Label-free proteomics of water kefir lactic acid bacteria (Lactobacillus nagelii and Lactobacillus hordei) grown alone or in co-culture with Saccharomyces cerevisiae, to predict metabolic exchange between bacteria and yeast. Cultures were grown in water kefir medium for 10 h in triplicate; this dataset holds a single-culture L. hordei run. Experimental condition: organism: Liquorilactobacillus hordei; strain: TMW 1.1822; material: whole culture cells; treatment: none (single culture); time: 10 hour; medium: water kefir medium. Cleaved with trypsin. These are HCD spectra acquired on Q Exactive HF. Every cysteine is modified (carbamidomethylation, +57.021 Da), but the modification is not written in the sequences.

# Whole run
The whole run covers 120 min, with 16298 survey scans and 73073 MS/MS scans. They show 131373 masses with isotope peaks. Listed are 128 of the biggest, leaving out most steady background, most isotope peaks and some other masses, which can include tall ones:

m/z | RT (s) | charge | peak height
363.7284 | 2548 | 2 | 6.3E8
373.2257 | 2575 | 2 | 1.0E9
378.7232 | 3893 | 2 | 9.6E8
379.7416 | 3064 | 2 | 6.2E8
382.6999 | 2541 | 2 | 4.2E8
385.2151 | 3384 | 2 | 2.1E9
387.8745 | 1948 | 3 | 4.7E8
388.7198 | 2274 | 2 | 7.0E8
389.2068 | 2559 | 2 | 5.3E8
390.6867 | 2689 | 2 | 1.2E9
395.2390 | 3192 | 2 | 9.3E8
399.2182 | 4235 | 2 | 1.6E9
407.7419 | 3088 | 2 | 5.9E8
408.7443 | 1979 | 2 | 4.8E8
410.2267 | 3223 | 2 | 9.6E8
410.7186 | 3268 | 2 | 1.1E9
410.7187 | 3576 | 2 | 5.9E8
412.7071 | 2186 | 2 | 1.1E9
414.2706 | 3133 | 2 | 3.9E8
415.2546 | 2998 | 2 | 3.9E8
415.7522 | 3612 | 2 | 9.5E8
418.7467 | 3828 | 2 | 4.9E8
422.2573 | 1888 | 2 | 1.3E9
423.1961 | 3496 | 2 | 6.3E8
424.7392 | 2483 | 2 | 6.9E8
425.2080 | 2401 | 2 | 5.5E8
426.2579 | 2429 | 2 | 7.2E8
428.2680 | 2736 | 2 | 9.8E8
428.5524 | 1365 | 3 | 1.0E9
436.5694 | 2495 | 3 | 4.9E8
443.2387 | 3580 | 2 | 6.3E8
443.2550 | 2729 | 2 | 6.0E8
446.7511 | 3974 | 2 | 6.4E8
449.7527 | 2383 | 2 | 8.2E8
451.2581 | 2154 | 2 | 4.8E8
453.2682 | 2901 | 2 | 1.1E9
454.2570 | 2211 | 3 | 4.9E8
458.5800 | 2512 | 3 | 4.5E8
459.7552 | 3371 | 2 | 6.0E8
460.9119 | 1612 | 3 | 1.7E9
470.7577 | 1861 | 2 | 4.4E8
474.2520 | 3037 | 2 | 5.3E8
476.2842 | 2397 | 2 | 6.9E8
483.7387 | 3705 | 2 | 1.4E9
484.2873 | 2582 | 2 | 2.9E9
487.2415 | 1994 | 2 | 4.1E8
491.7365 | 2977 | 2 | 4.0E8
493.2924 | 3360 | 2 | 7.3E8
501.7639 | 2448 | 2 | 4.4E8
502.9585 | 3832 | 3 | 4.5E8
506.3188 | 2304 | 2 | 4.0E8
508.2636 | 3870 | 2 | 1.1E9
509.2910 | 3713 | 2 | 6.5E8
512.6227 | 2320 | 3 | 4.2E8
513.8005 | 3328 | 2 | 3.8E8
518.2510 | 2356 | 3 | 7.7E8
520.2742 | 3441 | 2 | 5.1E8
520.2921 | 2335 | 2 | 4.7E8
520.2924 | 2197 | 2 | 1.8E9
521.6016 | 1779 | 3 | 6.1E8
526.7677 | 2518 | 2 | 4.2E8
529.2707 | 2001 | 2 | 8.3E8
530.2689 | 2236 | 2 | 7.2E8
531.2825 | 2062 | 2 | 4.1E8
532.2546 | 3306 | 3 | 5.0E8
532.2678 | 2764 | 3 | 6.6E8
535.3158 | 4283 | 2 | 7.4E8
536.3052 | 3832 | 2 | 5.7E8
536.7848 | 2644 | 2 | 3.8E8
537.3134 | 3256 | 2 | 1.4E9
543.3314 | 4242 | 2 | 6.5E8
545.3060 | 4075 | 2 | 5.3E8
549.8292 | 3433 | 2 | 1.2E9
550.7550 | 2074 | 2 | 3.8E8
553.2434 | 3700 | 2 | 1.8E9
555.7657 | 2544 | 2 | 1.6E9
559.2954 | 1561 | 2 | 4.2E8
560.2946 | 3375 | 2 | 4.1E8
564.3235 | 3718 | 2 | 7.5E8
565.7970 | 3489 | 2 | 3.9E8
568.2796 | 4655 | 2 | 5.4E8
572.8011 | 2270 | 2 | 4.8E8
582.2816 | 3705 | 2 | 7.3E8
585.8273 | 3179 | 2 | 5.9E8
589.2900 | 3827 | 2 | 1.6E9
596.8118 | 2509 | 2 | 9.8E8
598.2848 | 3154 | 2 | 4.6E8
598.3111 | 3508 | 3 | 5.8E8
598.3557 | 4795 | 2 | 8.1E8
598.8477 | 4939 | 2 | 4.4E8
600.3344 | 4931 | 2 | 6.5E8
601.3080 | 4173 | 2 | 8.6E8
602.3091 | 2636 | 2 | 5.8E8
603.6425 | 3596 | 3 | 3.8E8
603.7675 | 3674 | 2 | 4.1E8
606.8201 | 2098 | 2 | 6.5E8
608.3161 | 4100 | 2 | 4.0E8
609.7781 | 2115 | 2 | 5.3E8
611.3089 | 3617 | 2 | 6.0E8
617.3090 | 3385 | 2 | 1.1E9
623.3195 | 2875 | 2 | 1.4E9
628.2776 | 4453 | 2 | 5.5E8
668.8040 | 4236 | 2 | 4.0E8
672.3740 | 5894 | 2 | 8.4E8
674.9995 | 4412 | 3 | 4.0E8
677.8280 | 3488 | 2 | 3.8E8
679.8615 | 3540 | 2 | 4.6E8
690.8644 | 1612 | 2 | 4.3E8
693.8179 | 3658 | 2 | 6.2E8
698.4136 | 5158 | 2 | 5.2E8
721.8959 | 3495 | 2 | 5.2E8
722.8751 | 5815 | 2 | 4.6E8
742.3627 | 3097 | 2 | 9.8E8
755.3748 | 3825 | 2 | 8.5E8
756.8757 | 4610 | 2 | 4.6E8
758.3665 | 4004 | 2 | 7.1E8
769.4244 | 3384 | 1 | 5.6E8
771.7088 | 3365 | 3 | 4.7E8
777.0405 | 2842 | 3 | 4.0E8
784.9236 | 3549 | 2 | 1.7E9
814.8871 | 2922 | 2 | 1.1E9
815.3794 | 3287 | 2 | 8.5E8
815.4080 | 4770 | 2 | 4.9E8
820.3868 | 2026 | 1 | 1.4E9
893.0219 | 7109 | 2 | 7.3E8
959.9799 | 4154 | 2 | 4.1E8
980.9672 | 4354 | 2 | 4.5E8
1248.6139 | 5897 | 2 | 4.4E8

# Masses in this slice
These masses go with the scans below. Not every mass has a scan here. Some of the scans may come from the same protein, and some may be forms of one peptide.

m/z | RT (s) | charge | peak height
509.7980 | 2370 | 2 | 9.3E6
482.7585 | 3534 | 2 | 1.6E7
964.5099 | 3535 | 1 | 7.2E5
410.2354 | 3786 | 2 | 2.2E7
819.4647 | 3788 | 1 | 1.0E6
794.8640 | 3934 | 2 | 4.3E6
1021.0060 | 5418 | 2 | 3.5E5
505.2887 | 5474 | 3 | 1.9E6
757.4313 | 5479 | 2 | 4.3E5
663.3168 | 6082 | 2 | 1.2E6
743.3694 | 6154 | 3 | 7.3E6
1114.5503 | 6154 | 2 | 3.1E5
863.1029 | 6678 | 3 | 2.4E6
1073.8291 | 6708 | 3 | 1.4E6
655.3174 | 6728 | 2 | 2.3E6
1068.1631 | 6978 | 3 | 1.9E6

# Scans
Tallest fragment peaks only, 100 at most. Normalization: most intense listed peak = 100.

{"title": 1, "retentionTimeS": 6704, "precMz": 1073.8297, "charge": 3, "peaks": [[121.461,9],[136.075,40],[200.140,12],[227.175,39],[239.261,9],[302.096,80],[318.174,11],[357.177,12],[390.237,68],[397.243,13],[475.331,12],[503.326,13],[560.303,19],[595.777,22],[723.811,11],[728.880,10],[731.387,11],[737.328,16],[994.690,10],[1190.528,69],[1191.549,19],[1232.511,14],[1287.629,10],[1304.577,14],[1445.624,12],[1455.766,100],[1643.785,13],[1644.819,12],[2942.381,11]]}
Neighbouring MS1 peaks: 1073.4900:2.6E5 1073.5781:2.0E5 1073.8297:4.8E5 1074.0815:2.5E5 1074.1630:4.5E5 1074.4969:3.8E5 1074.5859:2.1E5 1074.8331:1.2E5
Peak assignments:
y6 737.328
y11 1190.528
y11 2+ 595.777
y12 +N 1304.577
b10 1232.511
b12 +NV 1445.624
imm. Y 136.075
Candidate sequences:
#1 SGEYRDDVFYNVIDQLNPGDALVM(ox)NDSR with an M+1 precursor (60%)
Source protein: S-adenosylmethionine:tRNA ribosyltransferase-isomerase (queA, A0A3Q8CAK2, Liquorilactobacillus hordei), if the peptide is right

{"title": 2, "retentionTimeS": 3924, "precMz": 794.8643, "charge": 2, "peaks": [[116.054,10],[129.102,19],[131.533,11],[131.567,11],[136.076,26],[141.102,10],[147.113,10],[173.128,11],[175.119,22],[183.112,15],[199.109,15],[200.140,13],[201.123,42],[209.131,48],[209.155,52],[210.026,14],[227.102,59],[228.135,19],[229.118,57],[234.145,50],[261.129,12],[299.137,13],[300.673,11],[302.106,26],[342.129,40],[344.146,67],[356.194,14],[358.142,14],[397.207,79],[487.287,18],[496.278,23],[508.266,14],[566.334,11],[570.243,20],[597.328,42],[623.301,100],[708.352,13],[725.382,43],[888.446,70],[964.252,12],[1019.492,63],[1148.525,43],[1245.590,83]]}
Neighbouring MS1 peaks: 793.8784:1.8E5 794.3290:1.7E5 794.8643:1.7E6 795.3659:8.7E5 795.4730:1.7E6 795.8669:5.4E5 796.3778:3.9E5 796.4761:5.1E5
Peak assignments:
y1 +K 147.113
y2 +S 234.145
y3 +Y 397.207
y4 +V 496.278
y5 +T 597.328
y6 +Q 725.382
y7 +Y 888.446
y8 +M 1019.492
y9 +E 1148.525
y10 +P 1245.590
y10 2+ 623.301
b2 +LD 229.118
b3 +D 344.146
b5 +PE 570.243
y1-H2O 129.102
y6-NH3 708.352
a2 201.123
int. PE-CO 199.109
int. PE 227.102
int. DPE 342.129
int. PEM 358.142
imm. Y 136.076
Candidate sequences:
#1 LDDPEMYQTVYSK (99%)
Source protein: S-adenosylmethionine:tRNA ribosyltransferase-isomerase (queA, A0A3Q8CAK2, Liquorilactobacillus hordei)

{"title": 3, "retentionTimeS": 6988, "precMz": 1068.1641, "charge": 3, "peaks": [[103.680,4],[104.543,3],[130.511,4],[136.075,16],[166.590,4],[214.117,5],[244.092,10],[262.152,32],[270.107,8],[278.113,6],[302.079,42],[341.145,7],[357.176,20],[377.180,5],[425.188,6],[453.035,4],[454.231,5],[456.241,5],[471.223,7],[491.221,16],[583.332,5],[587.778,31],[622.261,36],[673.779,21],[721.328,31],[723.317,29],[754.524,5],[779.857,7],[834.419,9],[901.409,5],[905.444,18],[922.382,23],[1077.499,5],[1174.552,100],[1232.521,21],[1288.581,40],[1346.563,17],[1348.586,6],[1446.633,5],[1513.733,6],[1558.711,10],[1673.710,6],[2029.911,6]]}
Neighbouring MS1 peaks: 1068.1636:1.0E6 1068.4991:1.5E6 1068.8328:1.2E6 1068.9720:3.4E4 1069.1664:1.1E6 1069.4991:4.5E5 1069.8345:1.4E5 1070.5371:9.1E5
Peak assignments:
y2 +SR 262.152
y3 +D 377.180
y4 +N 491.221
y5 +M 622.261
y6 +V 721.328
y7 +L 834.419
y8 +A 905.444
y10 +GD 1077.499
y11 +P 1174.552
y11 2+ 587.778
y12 +N 1288.581
b8 922.382
b10 +FY 1232.521
b11 +N 1346.563
b11 2+ 673.779
b12 2+ +V 723.317
b13 +I 1558.711
b13 2+ 779.857
b15 2+ +DQ 901.409
int. NV 214.117
int. DQ 244.092
int. PGD 270.107
int. YN 278.113
int. PGDA 341.145
int. IDQ 357.176
int. PGDAL 454.231
int. DQLN 471.223
imm. Y 136.075
Candidate sequences:
#1 SGEYRDDVFYNVIDQLNPGDALVMNDSR (99%)
Source protein: S-adenosylmethionine:tRNA ribosyltransferase-isomerase (queA, A0A3Q8CAK2, Liquorilactobacillus hordei)

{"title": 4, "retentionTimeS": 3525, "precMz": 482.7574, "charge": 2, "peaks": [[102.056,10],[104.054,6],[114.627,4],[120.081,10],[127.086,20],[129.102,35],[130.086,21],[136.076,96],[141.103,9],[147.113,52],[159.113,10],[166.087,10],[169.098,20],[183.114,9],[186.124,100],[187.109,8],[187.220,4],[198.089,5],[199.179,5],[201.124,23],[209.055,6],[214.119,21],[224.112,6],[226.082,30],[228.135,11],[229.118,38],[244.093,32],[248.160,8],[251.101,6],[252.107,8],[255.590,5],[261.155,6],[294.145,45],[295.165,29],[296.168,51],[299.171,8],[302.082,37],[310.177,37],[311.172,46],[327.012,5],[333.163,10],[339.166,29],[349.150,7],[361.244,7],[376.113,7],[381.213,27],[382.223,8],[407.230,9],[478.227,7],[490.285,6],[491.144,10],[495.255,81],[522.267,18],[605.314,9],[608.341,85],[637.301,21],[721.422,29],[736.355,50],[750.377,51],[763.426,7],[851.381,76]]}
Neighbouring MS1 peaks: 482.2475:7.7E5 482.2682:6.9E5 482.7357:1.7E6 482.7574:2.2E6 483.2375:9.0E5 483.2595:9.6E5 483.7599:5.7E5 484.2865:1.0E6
Peak assignments:
y1 +K 147.113
y2 +Y 310.177
y3 +A 381.213
y4 +N 495.255
y5 +L 608.341
y6 +I 721.422
b2 +EN 244.093
y1-H2O 129.102
y1-NH3 130.086
y4-NH3 478.227
b2-H2O 226.082
b3-H2O 339.166
a1 102.056
int. LNA 299.171
int. NAY 349.150
imm. Y 136.076
Candidate sequences:
#1 ENILNAYK (99%)
Source protein: S-adenosylmethionine:tRNA ribosyltransferase-isomerase (queA, A0A3Q8CAK2, Liquorilactobacillus hordei)
Likely co-fragmented peptide: IDMDEITK (2+), giving b2 229.118, y2 248.160, y3 361.244, y4 490.285, y5 605.314, y6 736.355, y7 851.381

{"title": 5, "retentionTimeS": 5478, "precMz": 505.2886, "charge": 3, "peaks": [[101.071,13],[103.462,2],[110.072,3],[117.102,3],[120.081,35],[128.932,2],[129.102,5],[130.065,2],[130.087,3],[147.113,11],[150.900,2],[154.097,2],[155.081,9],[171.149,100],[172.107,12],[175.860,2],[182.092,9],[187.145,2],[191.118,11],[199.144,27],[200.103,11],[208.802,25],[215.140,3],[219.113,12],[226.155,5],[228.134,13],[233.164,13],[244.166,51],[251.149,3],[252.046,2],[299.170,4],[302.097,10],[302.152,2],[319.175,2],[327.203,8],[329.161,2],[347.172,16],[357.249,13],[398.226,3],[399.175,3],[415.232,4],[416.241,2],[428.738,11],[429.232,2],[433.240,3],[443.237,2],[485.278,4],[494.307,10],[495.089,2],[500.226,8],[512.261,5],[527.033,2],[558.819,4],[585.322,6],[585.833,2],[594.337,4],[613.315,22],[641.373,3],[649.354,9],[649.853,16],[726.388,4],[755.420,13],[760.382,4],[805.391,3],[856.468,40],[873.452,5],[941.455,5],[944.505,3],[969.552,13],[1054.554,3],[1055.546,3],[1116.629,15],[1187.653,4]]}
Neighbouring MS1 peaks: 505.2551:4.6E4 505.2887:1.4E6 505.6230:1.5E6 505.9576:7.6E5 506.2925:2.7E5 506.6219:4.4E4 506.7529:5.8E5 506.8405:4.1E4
Peak assignments:
y1 +K 147.113
y2 +P 244.166
y3 +L 357.249
y4 +H 494.307
y5 +F 641.373
y6 +N 755.420
y7 +T 856.468
y7 2+ 428.738
y8 +I 969.552
y8 2+ 485.278
y9 +F 1116.629
y9 2+ 558.819
y10 +A 1187.653
y10 2+ 594.337
b2 +VV 199.144
b3 +Q 327.203
y1-H2O 129.102
y1-NH3 130.087
y2-H2O 226.155
y10-H2O 2+ 585.322
y11-H2O 2+ 649.354
y11-NH3 2+ 649.853
a2 171.149
int. QA-CO 172.107
int. IT-CO 187.145
int. AF-CO 191.118
int. QA 200.103
int. IT 215.140
int. AF 219.113
int. VQ 228.134
int. HL 251.149
int. VQA 299.170
int. QAF 347.172
int. NFH 399.175
int. TNFH 500.226
int. NFHL 512.261
imm. Q 101.071
imm. H 110.072
imm. F 120.081
Candidate sequences:
#1 VVQAFITNFHLPK (99%)
Source protein: S-adenosylmethionine:tRNA ribosyltransferase-isomerase (queA, A0A3Q8CAK2, Liquorilactobacillus hordei)

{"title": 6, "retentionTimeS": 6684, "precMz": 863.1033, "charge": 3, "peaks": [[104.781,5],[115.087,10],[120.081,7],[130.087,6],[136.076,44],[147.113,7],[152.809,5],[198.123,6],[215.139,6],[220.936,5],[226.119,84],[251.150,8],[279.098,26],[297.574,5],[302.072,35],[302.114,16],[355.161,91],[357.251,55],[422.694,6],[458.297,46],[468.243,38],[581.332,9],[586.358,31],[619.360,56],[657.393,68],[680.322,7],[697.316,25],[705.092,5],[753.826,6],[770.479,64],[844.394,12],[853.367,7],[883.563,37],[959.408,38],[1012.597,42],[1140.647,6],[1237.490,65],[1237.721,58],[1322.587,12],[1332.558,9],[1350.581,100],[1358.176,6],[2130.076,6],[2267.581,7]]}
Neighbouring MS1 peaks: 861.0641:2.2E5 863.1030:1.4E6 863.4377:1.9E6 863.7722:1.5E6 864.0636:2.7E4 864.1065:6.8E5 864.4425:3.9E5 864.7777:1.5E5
Peak assignments:
y1 +K 147.113
y3 +PL 357.251
y4 +T 458.297
y5 +Q 586.358
y6 +A 657.393
y7 +I 770.479
y8 +L 883.563
y9 +E 1012.597
y10 +Q 1140.647
y11 +P 1237.721
y11 2+ 619.360
b2 +HL 251.150
b6 697.316
b7 +F 844.394
b7 2+ 422.694
b8 +D 959.408
b10 +YD 1237.490
b11 +L 1350.581
y1-NH3 130.087
b11-H2O 1332.558
a11 1322.587
int. PQ-CO 198.123
int. LT 215.139
int. PQ 226.119
int. DY 279.098
int. PQE 355.161
int. LPQE 468.243
int. PQELI 581.332
imm. F 120.081
imm. Y 136.076
Candidate sequences:
#1 HLTTEDFDYDLPQELIAQTPLK (99%)
Source protein: S-adenosylmethionine:tRNA ribosyltransferase-isomerase (queA, A0A3Q8CAK2, Liquorilactobacillus hordei)

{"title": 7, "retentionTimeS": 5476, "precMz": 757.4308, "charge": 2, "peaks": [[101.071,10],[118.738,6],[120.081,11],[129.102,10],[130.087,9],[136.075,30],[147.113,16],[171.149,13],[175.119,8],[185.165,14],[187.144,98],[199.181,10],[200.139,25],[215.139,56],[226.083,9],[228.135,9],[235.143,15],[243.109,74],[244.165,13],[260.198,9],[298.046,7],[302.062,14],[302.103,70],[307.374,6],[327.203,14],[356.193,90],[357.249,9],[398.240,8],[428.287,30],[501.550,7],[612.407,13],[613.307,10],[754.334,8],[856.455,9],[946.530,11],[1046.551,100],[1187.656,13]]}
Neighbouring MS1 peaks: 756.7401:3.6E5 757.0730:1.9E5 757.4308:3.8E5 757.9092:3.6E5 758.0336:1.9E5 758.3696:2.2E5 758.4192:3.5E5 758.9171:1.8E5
Same neutral mass as scan 5, in a different charge state and at about the same time. Shared peaks include that scan's b3, y1, y2, y3 and y10.
Peak assignments:
y1 +K 147.113
y2 +P 244.165
y3 +L 357.249
y10 1187.656
b3 +VVQ 327.203
b4 +A 398.240
y1-H2O 129.102
y1-NH3 130.087
a2 171.149
imm. Q 101.071
imm. F 120.081
Candidate sequences:
#1 VVQAFITNFHLPK (90%)
Source protein: S-adenosylmethionine:tRNA ribosyltransferase-isomerase (queA, A0A3Q8CAK2, Liquorilactobacillus hordei)

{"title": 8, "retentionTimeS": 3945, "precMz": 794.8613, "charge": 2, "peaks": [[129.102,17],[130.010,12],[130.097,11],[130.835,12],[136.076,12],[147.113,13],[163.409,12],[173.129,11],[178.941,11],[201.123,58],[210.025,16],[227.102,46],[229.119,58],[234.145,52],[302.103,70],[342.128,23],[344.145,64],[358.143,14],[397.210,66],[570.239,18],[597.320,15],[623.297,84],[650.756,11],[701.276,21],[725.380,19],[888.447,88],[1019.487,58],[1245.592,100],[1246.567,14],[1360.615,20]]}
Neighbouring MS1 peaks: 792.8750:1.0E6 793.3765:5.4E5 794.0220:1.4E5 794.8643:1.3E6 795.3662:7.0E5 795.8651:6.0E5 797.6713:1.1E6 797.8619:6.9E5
Same precursor as scan 2 and at about the same time. Shared peaks include that scan's y2, y3, y5, y6, y7, y8, y10 and y10 2+.
Peak assignments:
y1 +K 147.113
y2 +S 234.145
y3 +Y 397.210
y5 +TV 597.320
y6 +Q 725.380
y7 +Y 888.447
y8 +M 1019.487
y10 +PE 1245.592
y10 2+ 623.297
y11 +D 1360.615
b2 +LD 229.119
b3 +D 344.145
b5 +PE 570.239
b6 +M 701.276
y1-H2O 129.102
a2 201.123
int. PE 227.102
int. DPE 342.128
int. PEM 358.143
imm. Y 136.076
Candidate sequences:
#1 LDDPEMYQTVYSK (99%)
Source protein: S-adenosylmethionine:tRNA ribosyltransferase-isomerase (queA, A0A3Q8CAK2, Liquorilactobacillus hordei)

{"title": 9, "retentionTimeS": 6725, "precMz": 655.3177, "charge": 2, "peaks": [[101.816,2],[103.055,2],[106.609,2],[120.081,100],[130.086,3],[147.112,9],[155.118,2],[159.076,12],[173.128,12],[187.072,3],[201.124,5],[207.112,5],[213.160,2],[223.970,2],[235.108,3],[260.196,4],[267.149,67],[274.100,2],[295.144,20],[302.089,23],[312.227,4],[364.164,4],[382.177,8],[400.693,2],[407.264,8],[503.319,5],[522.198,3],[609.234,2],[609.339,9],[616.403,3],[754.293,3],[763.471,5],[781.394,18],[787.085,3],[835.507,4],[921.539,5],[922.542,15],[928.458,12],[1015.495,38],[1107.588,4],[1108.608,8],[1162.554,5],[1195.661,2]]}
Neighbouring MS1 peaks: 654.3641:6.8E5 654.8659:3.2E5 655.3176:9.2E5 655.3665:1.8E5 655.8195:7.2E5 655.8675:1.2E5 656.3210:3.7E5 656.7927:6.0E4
Peak assignments:
y1 +K 147.112
y2 +I 260.196
y3 +F 407.264
y5 +AM 609.339
y7 +GD 781.394
y8 +F 928.458
y9 +S 1015.495
y10 +F 1162.554
b2 +FF 295.144
b3 +S 382.177
y1-NH3 130.086
b3-H2O 364.164
a2 267.149
int. DA-CO 159.076
int. DA 187.072
int. FS-CO 207.112
int. FS 235.108
imm. F 120.081
Candidate sequences:
#1 FFSFGDAMFIK (99%)
Source protein: S-adenosylmethionine:tRNA ribosyltransferase-isomerase (queA, A0A3Q8CAK2, Liquorilactobacillus hordei)

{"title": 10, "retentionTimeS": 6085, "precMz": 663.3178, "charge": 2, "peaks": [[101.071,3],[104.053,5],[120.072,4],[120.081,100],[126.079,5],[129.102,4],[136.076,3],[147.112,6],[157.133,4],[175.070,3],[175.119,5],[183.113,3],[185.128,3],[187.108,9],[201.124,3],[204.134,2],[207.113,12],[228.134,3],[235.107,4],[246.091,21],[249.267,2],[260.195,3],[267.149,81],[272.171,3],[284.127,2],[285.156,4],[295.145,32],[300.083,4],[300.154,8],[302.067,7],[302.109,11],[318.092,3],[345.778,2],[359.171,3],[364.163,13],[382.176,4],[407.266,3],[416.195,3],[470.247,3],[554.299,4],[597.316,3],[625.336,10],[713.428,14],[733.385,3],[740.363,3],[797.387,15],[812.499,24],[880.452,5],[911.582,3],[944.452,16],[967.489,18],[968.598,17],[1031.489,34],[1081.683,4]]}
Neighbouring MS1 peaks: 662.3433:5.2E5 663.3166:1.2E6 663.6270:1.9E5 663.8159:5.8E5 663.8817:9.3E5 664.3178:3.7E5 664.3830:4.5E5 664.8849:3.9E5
Against scan 9, the neutral mass is about 16.00 Da heavier. The peaks in common include that scan's b2, b3, y1, y2 and y3. Moved by the same mass: scan 9's y5 to 625.336, y7 to 797.387, y8 to 944.452, y9 to 1031.489.
Peak assignments:
y1 +K 147.112
y2 +I 260.195
y3 +F 407.266
y4 +M(ox) 554.299
y5 +A 625.336
y6 +D 740.363
y7 +G 797.387
y8 +F 944.452
y9 +S 1031.489
b2 +FF 295.145
b3 +S 382.176
y1-H2O 129.102
y7-CH4SO 733.385
y8-CH4SO 880.452
y9-CH4SO 967.489
b3-H2O 364.163
a2 267.149
int. FS-CO 207.113
int. FS 235.107
imm. M 104.053
imm. F 120.081
Candidate sequences:
#1 FFSFGDAM(ox)FIK (99%)
Source protein: S-adenosylmethionine:tRNA ribosyltransferase-isomerase (queA, A0A3Q8CAK2, Liquorilactobacillus hordei)
Likely co-fragmented peptide: MNLGVVTLNLPR (2+), giving y1 175.119, b2 246.091, y2 272.171, b3 359.171, b4 416.195, y6 713.428, y7 812.499

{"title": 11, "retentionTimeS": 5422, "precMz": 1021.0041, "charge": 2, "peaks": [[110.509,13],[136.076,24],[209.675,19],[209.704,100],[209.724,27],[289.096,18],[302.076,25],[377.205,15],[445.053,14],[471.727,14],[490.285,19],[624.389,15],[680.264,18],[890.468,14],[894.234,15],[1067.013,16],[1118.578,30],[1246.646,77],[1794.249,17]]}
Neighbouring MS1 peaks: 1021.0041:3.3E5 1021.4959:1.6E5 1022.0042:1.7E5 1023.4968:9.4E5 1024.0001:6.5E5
Peak assignments: none
Candidate sequences: no peptide assigned

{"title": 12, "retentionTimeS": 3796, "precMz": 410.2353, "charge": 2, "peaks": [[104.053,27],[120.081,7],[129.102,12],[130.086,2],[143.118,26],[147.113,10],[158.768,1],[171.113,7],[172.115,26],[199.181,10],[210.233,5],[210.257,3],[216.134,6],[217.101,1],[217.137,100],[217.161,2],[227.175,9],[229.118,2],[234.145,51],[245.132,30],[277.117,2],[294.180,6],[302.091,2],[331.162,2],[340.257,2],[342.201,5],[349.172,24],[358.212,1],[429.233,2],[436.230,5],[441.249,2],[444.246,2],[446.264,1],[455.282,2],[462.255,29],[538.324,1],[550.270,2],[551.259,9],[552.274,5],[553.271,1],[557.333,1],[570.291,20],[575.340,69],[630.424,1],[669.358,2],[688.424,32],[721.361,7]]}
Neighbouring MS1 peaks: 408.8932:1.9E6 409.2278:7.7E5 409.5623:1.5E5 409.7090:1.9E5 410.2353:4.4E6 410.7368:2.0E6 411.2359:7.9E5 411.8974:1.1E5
Peak assignments:
y1 +K 147.113
y2 +S 234.145
y3 +D 349.172
y4 +L 462.255
y5 +I 575.340
y6 +L 688.424
b2 +ML 245.132
b3 +I 358.212
y1-H2O 129.102
y1-NH3 130.086
y2-H2O 216.134
y3-H2O 331.162
y4-H2O 444.246
y5-H2O 557.333
a2 217.137
int. LI-CO 199.181
int. LI 227.175
int. LD 229.118
int. LIL 340.257
int. ILD 342.201
int. ILDS 429.233
imm. M 104.053
Candidate sequences:
#1 MLILDSK (99%)
Source protein: S-adenosylmethionine:tRNA ribosyltransferase-isomerase (queA, A0A3Q8CAK2, Liquorilactobacillus hordei)

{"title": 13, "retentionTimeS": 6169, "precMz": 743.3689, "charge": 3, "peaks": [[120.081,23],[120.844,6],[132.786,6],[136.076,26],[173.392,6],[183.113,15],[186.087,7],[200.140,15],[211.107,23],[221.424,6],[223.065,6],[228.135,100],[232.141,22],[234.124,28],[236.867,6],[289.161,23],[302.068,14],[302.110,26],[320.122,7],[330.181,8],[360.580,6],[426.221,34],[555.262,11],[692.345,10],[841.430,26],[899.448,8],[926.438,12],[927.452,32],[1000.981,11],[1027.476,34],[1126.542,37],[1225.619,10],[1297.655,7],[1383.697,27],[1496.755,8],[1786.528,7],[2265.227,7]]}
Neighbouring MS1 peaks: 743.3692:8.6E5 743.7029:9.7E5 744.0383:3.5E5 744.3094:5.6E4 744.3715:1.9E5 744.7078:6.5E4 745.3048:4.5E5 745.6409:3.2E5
Peak assignments:
y2 +GR 232.141
y3 +G 289.161
y4 +H 426.221
y5 +E 555.262
y8 +EEL 926.438
y9 +T 1027.476
y10 +V 1126.542
y11 +V 1225.619
y13 +SA 1383.697
y13 2+ 692.345
y14 +L 1496.755
y16 2+ +GQ 841.430
y18 2+ +GD 927.452
y19 2+ +F 1000.981
b2 +IN 228.135
b2-NH3 211.107
a2 200.140
int. GQ 186.087
int. FGD 320.122
imm. F 120.081
Candidate sequences:
#1 INFGDGQLSAVVTEELEHGGR (99%)
Source protein: S-adenosylmethionine:tRNA ribosyltransferase-isomerase (queA, A0A3Q8CAK2, Liquorilactobacillus hordei)

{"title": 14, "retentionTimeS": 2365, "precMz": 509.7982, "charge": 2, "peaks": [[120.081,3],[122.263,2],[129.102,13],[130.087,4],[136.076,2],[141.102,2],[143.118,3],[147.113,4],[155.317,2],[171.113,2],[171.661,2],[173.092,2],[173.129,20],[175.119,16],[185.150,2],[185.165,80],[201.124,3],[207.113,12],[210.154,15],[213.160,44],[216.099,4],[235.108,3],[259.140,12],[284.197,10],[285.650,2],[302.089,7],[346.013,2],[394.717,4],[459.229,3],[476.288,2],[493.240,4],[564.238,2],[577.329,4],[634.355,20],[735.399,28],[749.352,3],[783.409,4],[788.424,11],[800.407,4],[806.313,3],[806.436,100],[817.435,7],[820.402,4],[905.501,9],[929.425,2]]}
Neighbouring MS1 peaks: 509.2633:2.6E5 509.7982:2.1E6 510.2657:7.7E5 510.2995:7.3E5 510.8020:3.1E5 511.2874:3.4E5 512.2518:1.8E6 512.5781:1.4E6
Peak assignments:
y1 +R 175.119
y4 +TSI 476.288
y5 +T 577.329
y6 +G 634.355
y7 +T 735.399
y8 +A 806.436
y9 +V 905.501
b2 +IV 213.160
b3 +A 284.197
y8-H2O 788.424
y8-H2O 2+ 394.717
a2 185.165
int. VA-CO 143.118
int. VA 171.113
int. AT 173.092
int. SI-CO 173.129
int. SI 201.124
Candidate sequences:
#1 IVATGTTSIR (99%)
Source protein: S-adenosylmethionine:tRNA ribosyltransferase-isomerase (queA, A0A3Q8CAK2, Liquorilactobacillus hordei)

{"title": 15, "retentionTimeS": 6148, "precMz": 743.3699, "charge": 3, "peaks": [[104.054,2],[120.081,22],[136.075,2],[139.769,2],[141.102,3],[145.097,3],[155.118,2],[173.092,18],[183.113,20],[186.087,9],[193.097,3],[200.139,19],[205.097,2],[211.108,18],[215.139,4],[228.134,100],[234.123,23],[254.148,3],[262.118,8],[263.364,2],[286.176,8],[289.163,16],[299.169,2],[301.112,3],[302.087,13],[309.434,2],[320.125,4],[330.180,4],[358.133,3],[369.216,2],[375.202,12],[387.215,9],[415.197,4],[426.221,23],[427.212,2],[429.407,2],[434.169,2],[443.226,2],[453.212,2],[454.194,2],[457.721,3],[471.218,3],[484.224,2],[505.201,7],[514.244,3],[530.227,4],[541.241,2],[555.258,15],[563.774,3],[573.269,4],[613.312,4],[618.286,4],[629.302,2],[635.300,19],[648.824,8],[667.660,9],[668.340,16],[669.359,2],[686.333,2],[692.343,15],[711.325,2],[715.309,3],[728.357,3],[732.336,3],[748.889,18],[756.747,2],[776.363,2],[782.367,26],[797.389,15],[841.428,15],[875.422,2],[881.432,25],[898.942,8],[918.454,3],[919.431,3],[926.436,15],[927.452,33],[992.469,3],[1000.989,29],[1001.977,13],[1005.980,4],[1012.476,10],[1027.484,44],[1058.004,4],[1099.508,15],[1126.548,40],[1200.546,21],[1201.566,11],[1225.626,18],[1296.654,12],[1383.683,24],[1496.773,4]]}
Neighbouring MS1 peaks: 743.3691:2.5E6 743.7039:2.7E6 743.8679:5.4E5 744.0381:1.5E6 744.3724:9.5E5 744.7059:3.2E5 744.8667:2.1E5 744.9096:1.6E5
Same precursor as scan 13 and at about the same time. Shared peaks include that scan's y10, y11, y13, y13 2+, y14, y16 2+, y18 2+ and y19 2+.
Peak assignments:
y3 +GGR 289.163
y4 +H 426.221
y5 +E 555.258
y6 +L 668.340
y7 +E 797.389
y8 +E 926.436
y9 +T 1027.484
y9 2+ 514.244
y10 +V 1126.548
y10 2+ 563.774
y11 +V 1225.626
y11 2+ 613.312
y12 +A 1296.654
y12 2+ 648.824
y13 +S 1383.683
y13 2+ 692.343
y14 +L 1496.773
y14 2+ 748.889
y16 2+ +GQ 841.428
y17 2+ +D 898.942
y18 2+ +G 927.452
y19 2+ +F 1000.989
y19 3+ 667.660
y20 2+ +N 1058.004
b2 +IN 228.134
b3 +F 375.202
b7 732.336
y18-H2O 2+ 918.454
y19-NH3 2+ 992.469
b2-NH3 211.108
b4-NH3 415.197
b5-NH3 530.227
b7-NH3 715.309
a2 200.139
int. GQ 186.087
int. FG 205.097
int. NF-CO 234.123
int. NF 262.118
int. GQL 299.169
int. DGQ 301.112
int. FGD 320.125
int. GDGQ 358.133
int. NFGD 434.169
imm. F 120.081
Candidate sequences:
#1 INFGDGQLSAVVTEELEHGGR (99%)
Source protein: S-adenosylmethionine:tRNA ribosyltransferase-isomerase (queA, A0A3Q8CAK2, Liquorilactobacillus hordei)
Likely co-fragmented peptide: TAITSMVFPTMMR (2+), giving b2 173.092, b3 286.176, y5 635.300, y6 782.367, y7 881.432, y8 1012.476, y9 1099.508

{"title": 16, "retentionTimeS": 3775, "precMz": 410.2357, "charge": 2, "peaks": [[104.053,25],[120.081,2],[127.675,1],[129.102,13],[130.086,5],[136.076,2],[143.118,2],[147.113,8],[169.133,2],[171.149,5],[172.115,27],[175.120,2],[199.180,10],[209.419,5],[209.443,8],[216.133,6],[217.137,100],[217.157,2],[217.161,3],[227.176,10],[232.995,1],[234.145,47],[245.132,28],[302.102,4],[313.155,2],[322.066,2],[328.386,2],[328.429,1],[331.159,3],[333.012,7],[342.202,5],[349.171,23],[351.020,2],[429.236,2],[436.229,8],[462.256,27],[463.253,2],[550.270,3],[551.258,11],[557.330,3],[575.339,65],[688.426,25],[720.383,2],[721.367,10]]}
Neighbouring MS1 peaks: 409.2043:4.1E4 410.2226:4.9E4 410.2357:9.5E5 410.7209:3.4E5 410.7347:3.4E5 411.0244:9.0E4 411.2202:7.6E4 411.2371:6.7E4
The same precursor as scan 12 and at about the same time. Recurring here: that scan's b2, y1, y2, y3, y4, y5 and y6.
Peak assignments:
y1 +K 147.113
y2 +S 234.145
y3 +D 349.171
y4 +L 462.256
y5 +I 575.339
y6 +L 688.426
b2 +ML 245.132
y1-H2O 129.102
y1-NH3 130.086
y2-H2O 216.133
y3-H2O 331.159
y5-H2O 557.330
a2 217.137
int. LI-CO 199.180
int. LI 227.176
int. ILD 342.202
int. ILDS 429.236
imm. M 104.053
Candidate sequences:
#1 MLILDSK (99%)
Source protein: S-adenosylmethionine:tRNA ribosyltransferase-isomerase (queA, A0A3Q8CAK2, Liquorilactobacillus hordei)

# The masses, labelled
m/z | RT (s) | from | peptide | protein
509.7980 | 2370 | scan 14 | IVATGTTSIR | queA
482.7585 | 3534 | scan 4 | ENILNAYK | queA
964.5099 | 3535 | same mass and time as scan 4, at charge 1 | ENILNAYK | queA
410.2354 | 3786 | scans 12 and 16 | MLILDSK | queA
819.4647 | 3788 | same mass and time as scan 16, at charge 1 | MLILDSK | queA
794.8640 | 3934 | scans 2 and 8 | LDDPEMYQTVYSK | queA
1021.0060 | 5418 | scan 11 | unknown | -
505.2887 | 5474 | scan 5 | VVQAFITNFHLPK | queA
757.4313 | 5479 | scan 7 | VVQAFITNFHLPK | queA
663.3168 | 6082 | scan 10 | FFSFGDAM(ox)FIK | queA
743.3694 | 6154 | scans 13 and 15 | INFGDGQLSAVVTEELEHGGR | queA
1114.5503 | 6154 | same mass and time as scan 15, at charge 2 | INFGDGQLSAVVTEELEHGGR | queA
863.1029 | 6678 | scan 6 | HLTTEDFDYDLPQELIAQTPLK | queA
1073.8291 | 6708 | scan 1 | SGEYRDDVFYNVIDQLNPGDALVM(ox)NDSR with an M+1 precursor (uncertain) | queA, if the peptide is right
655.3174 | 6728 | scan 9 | FFSFGDAMFIK | queA
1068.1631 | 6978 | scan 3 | SGEYRDDVFYNVIDQLNPGDALVMNDSR | queA

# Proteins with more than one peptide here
- Scans 2, 3, 4, 5, 6, 7, 8, 9, 10, 12, 13, 14, 15 and 16: 9 peptides of S-adenosylmethionine:tRNA ribosyltransferase-isomerase (queA, A0A3Q8CAK2, Liquorilactobacillus hordei). These scans cover residues 5-26, 33-67, 113-133, 163-175, 254-263, 295-307, 321-328 and 337-347 of its 347 residues. Scan 1 may belong here too.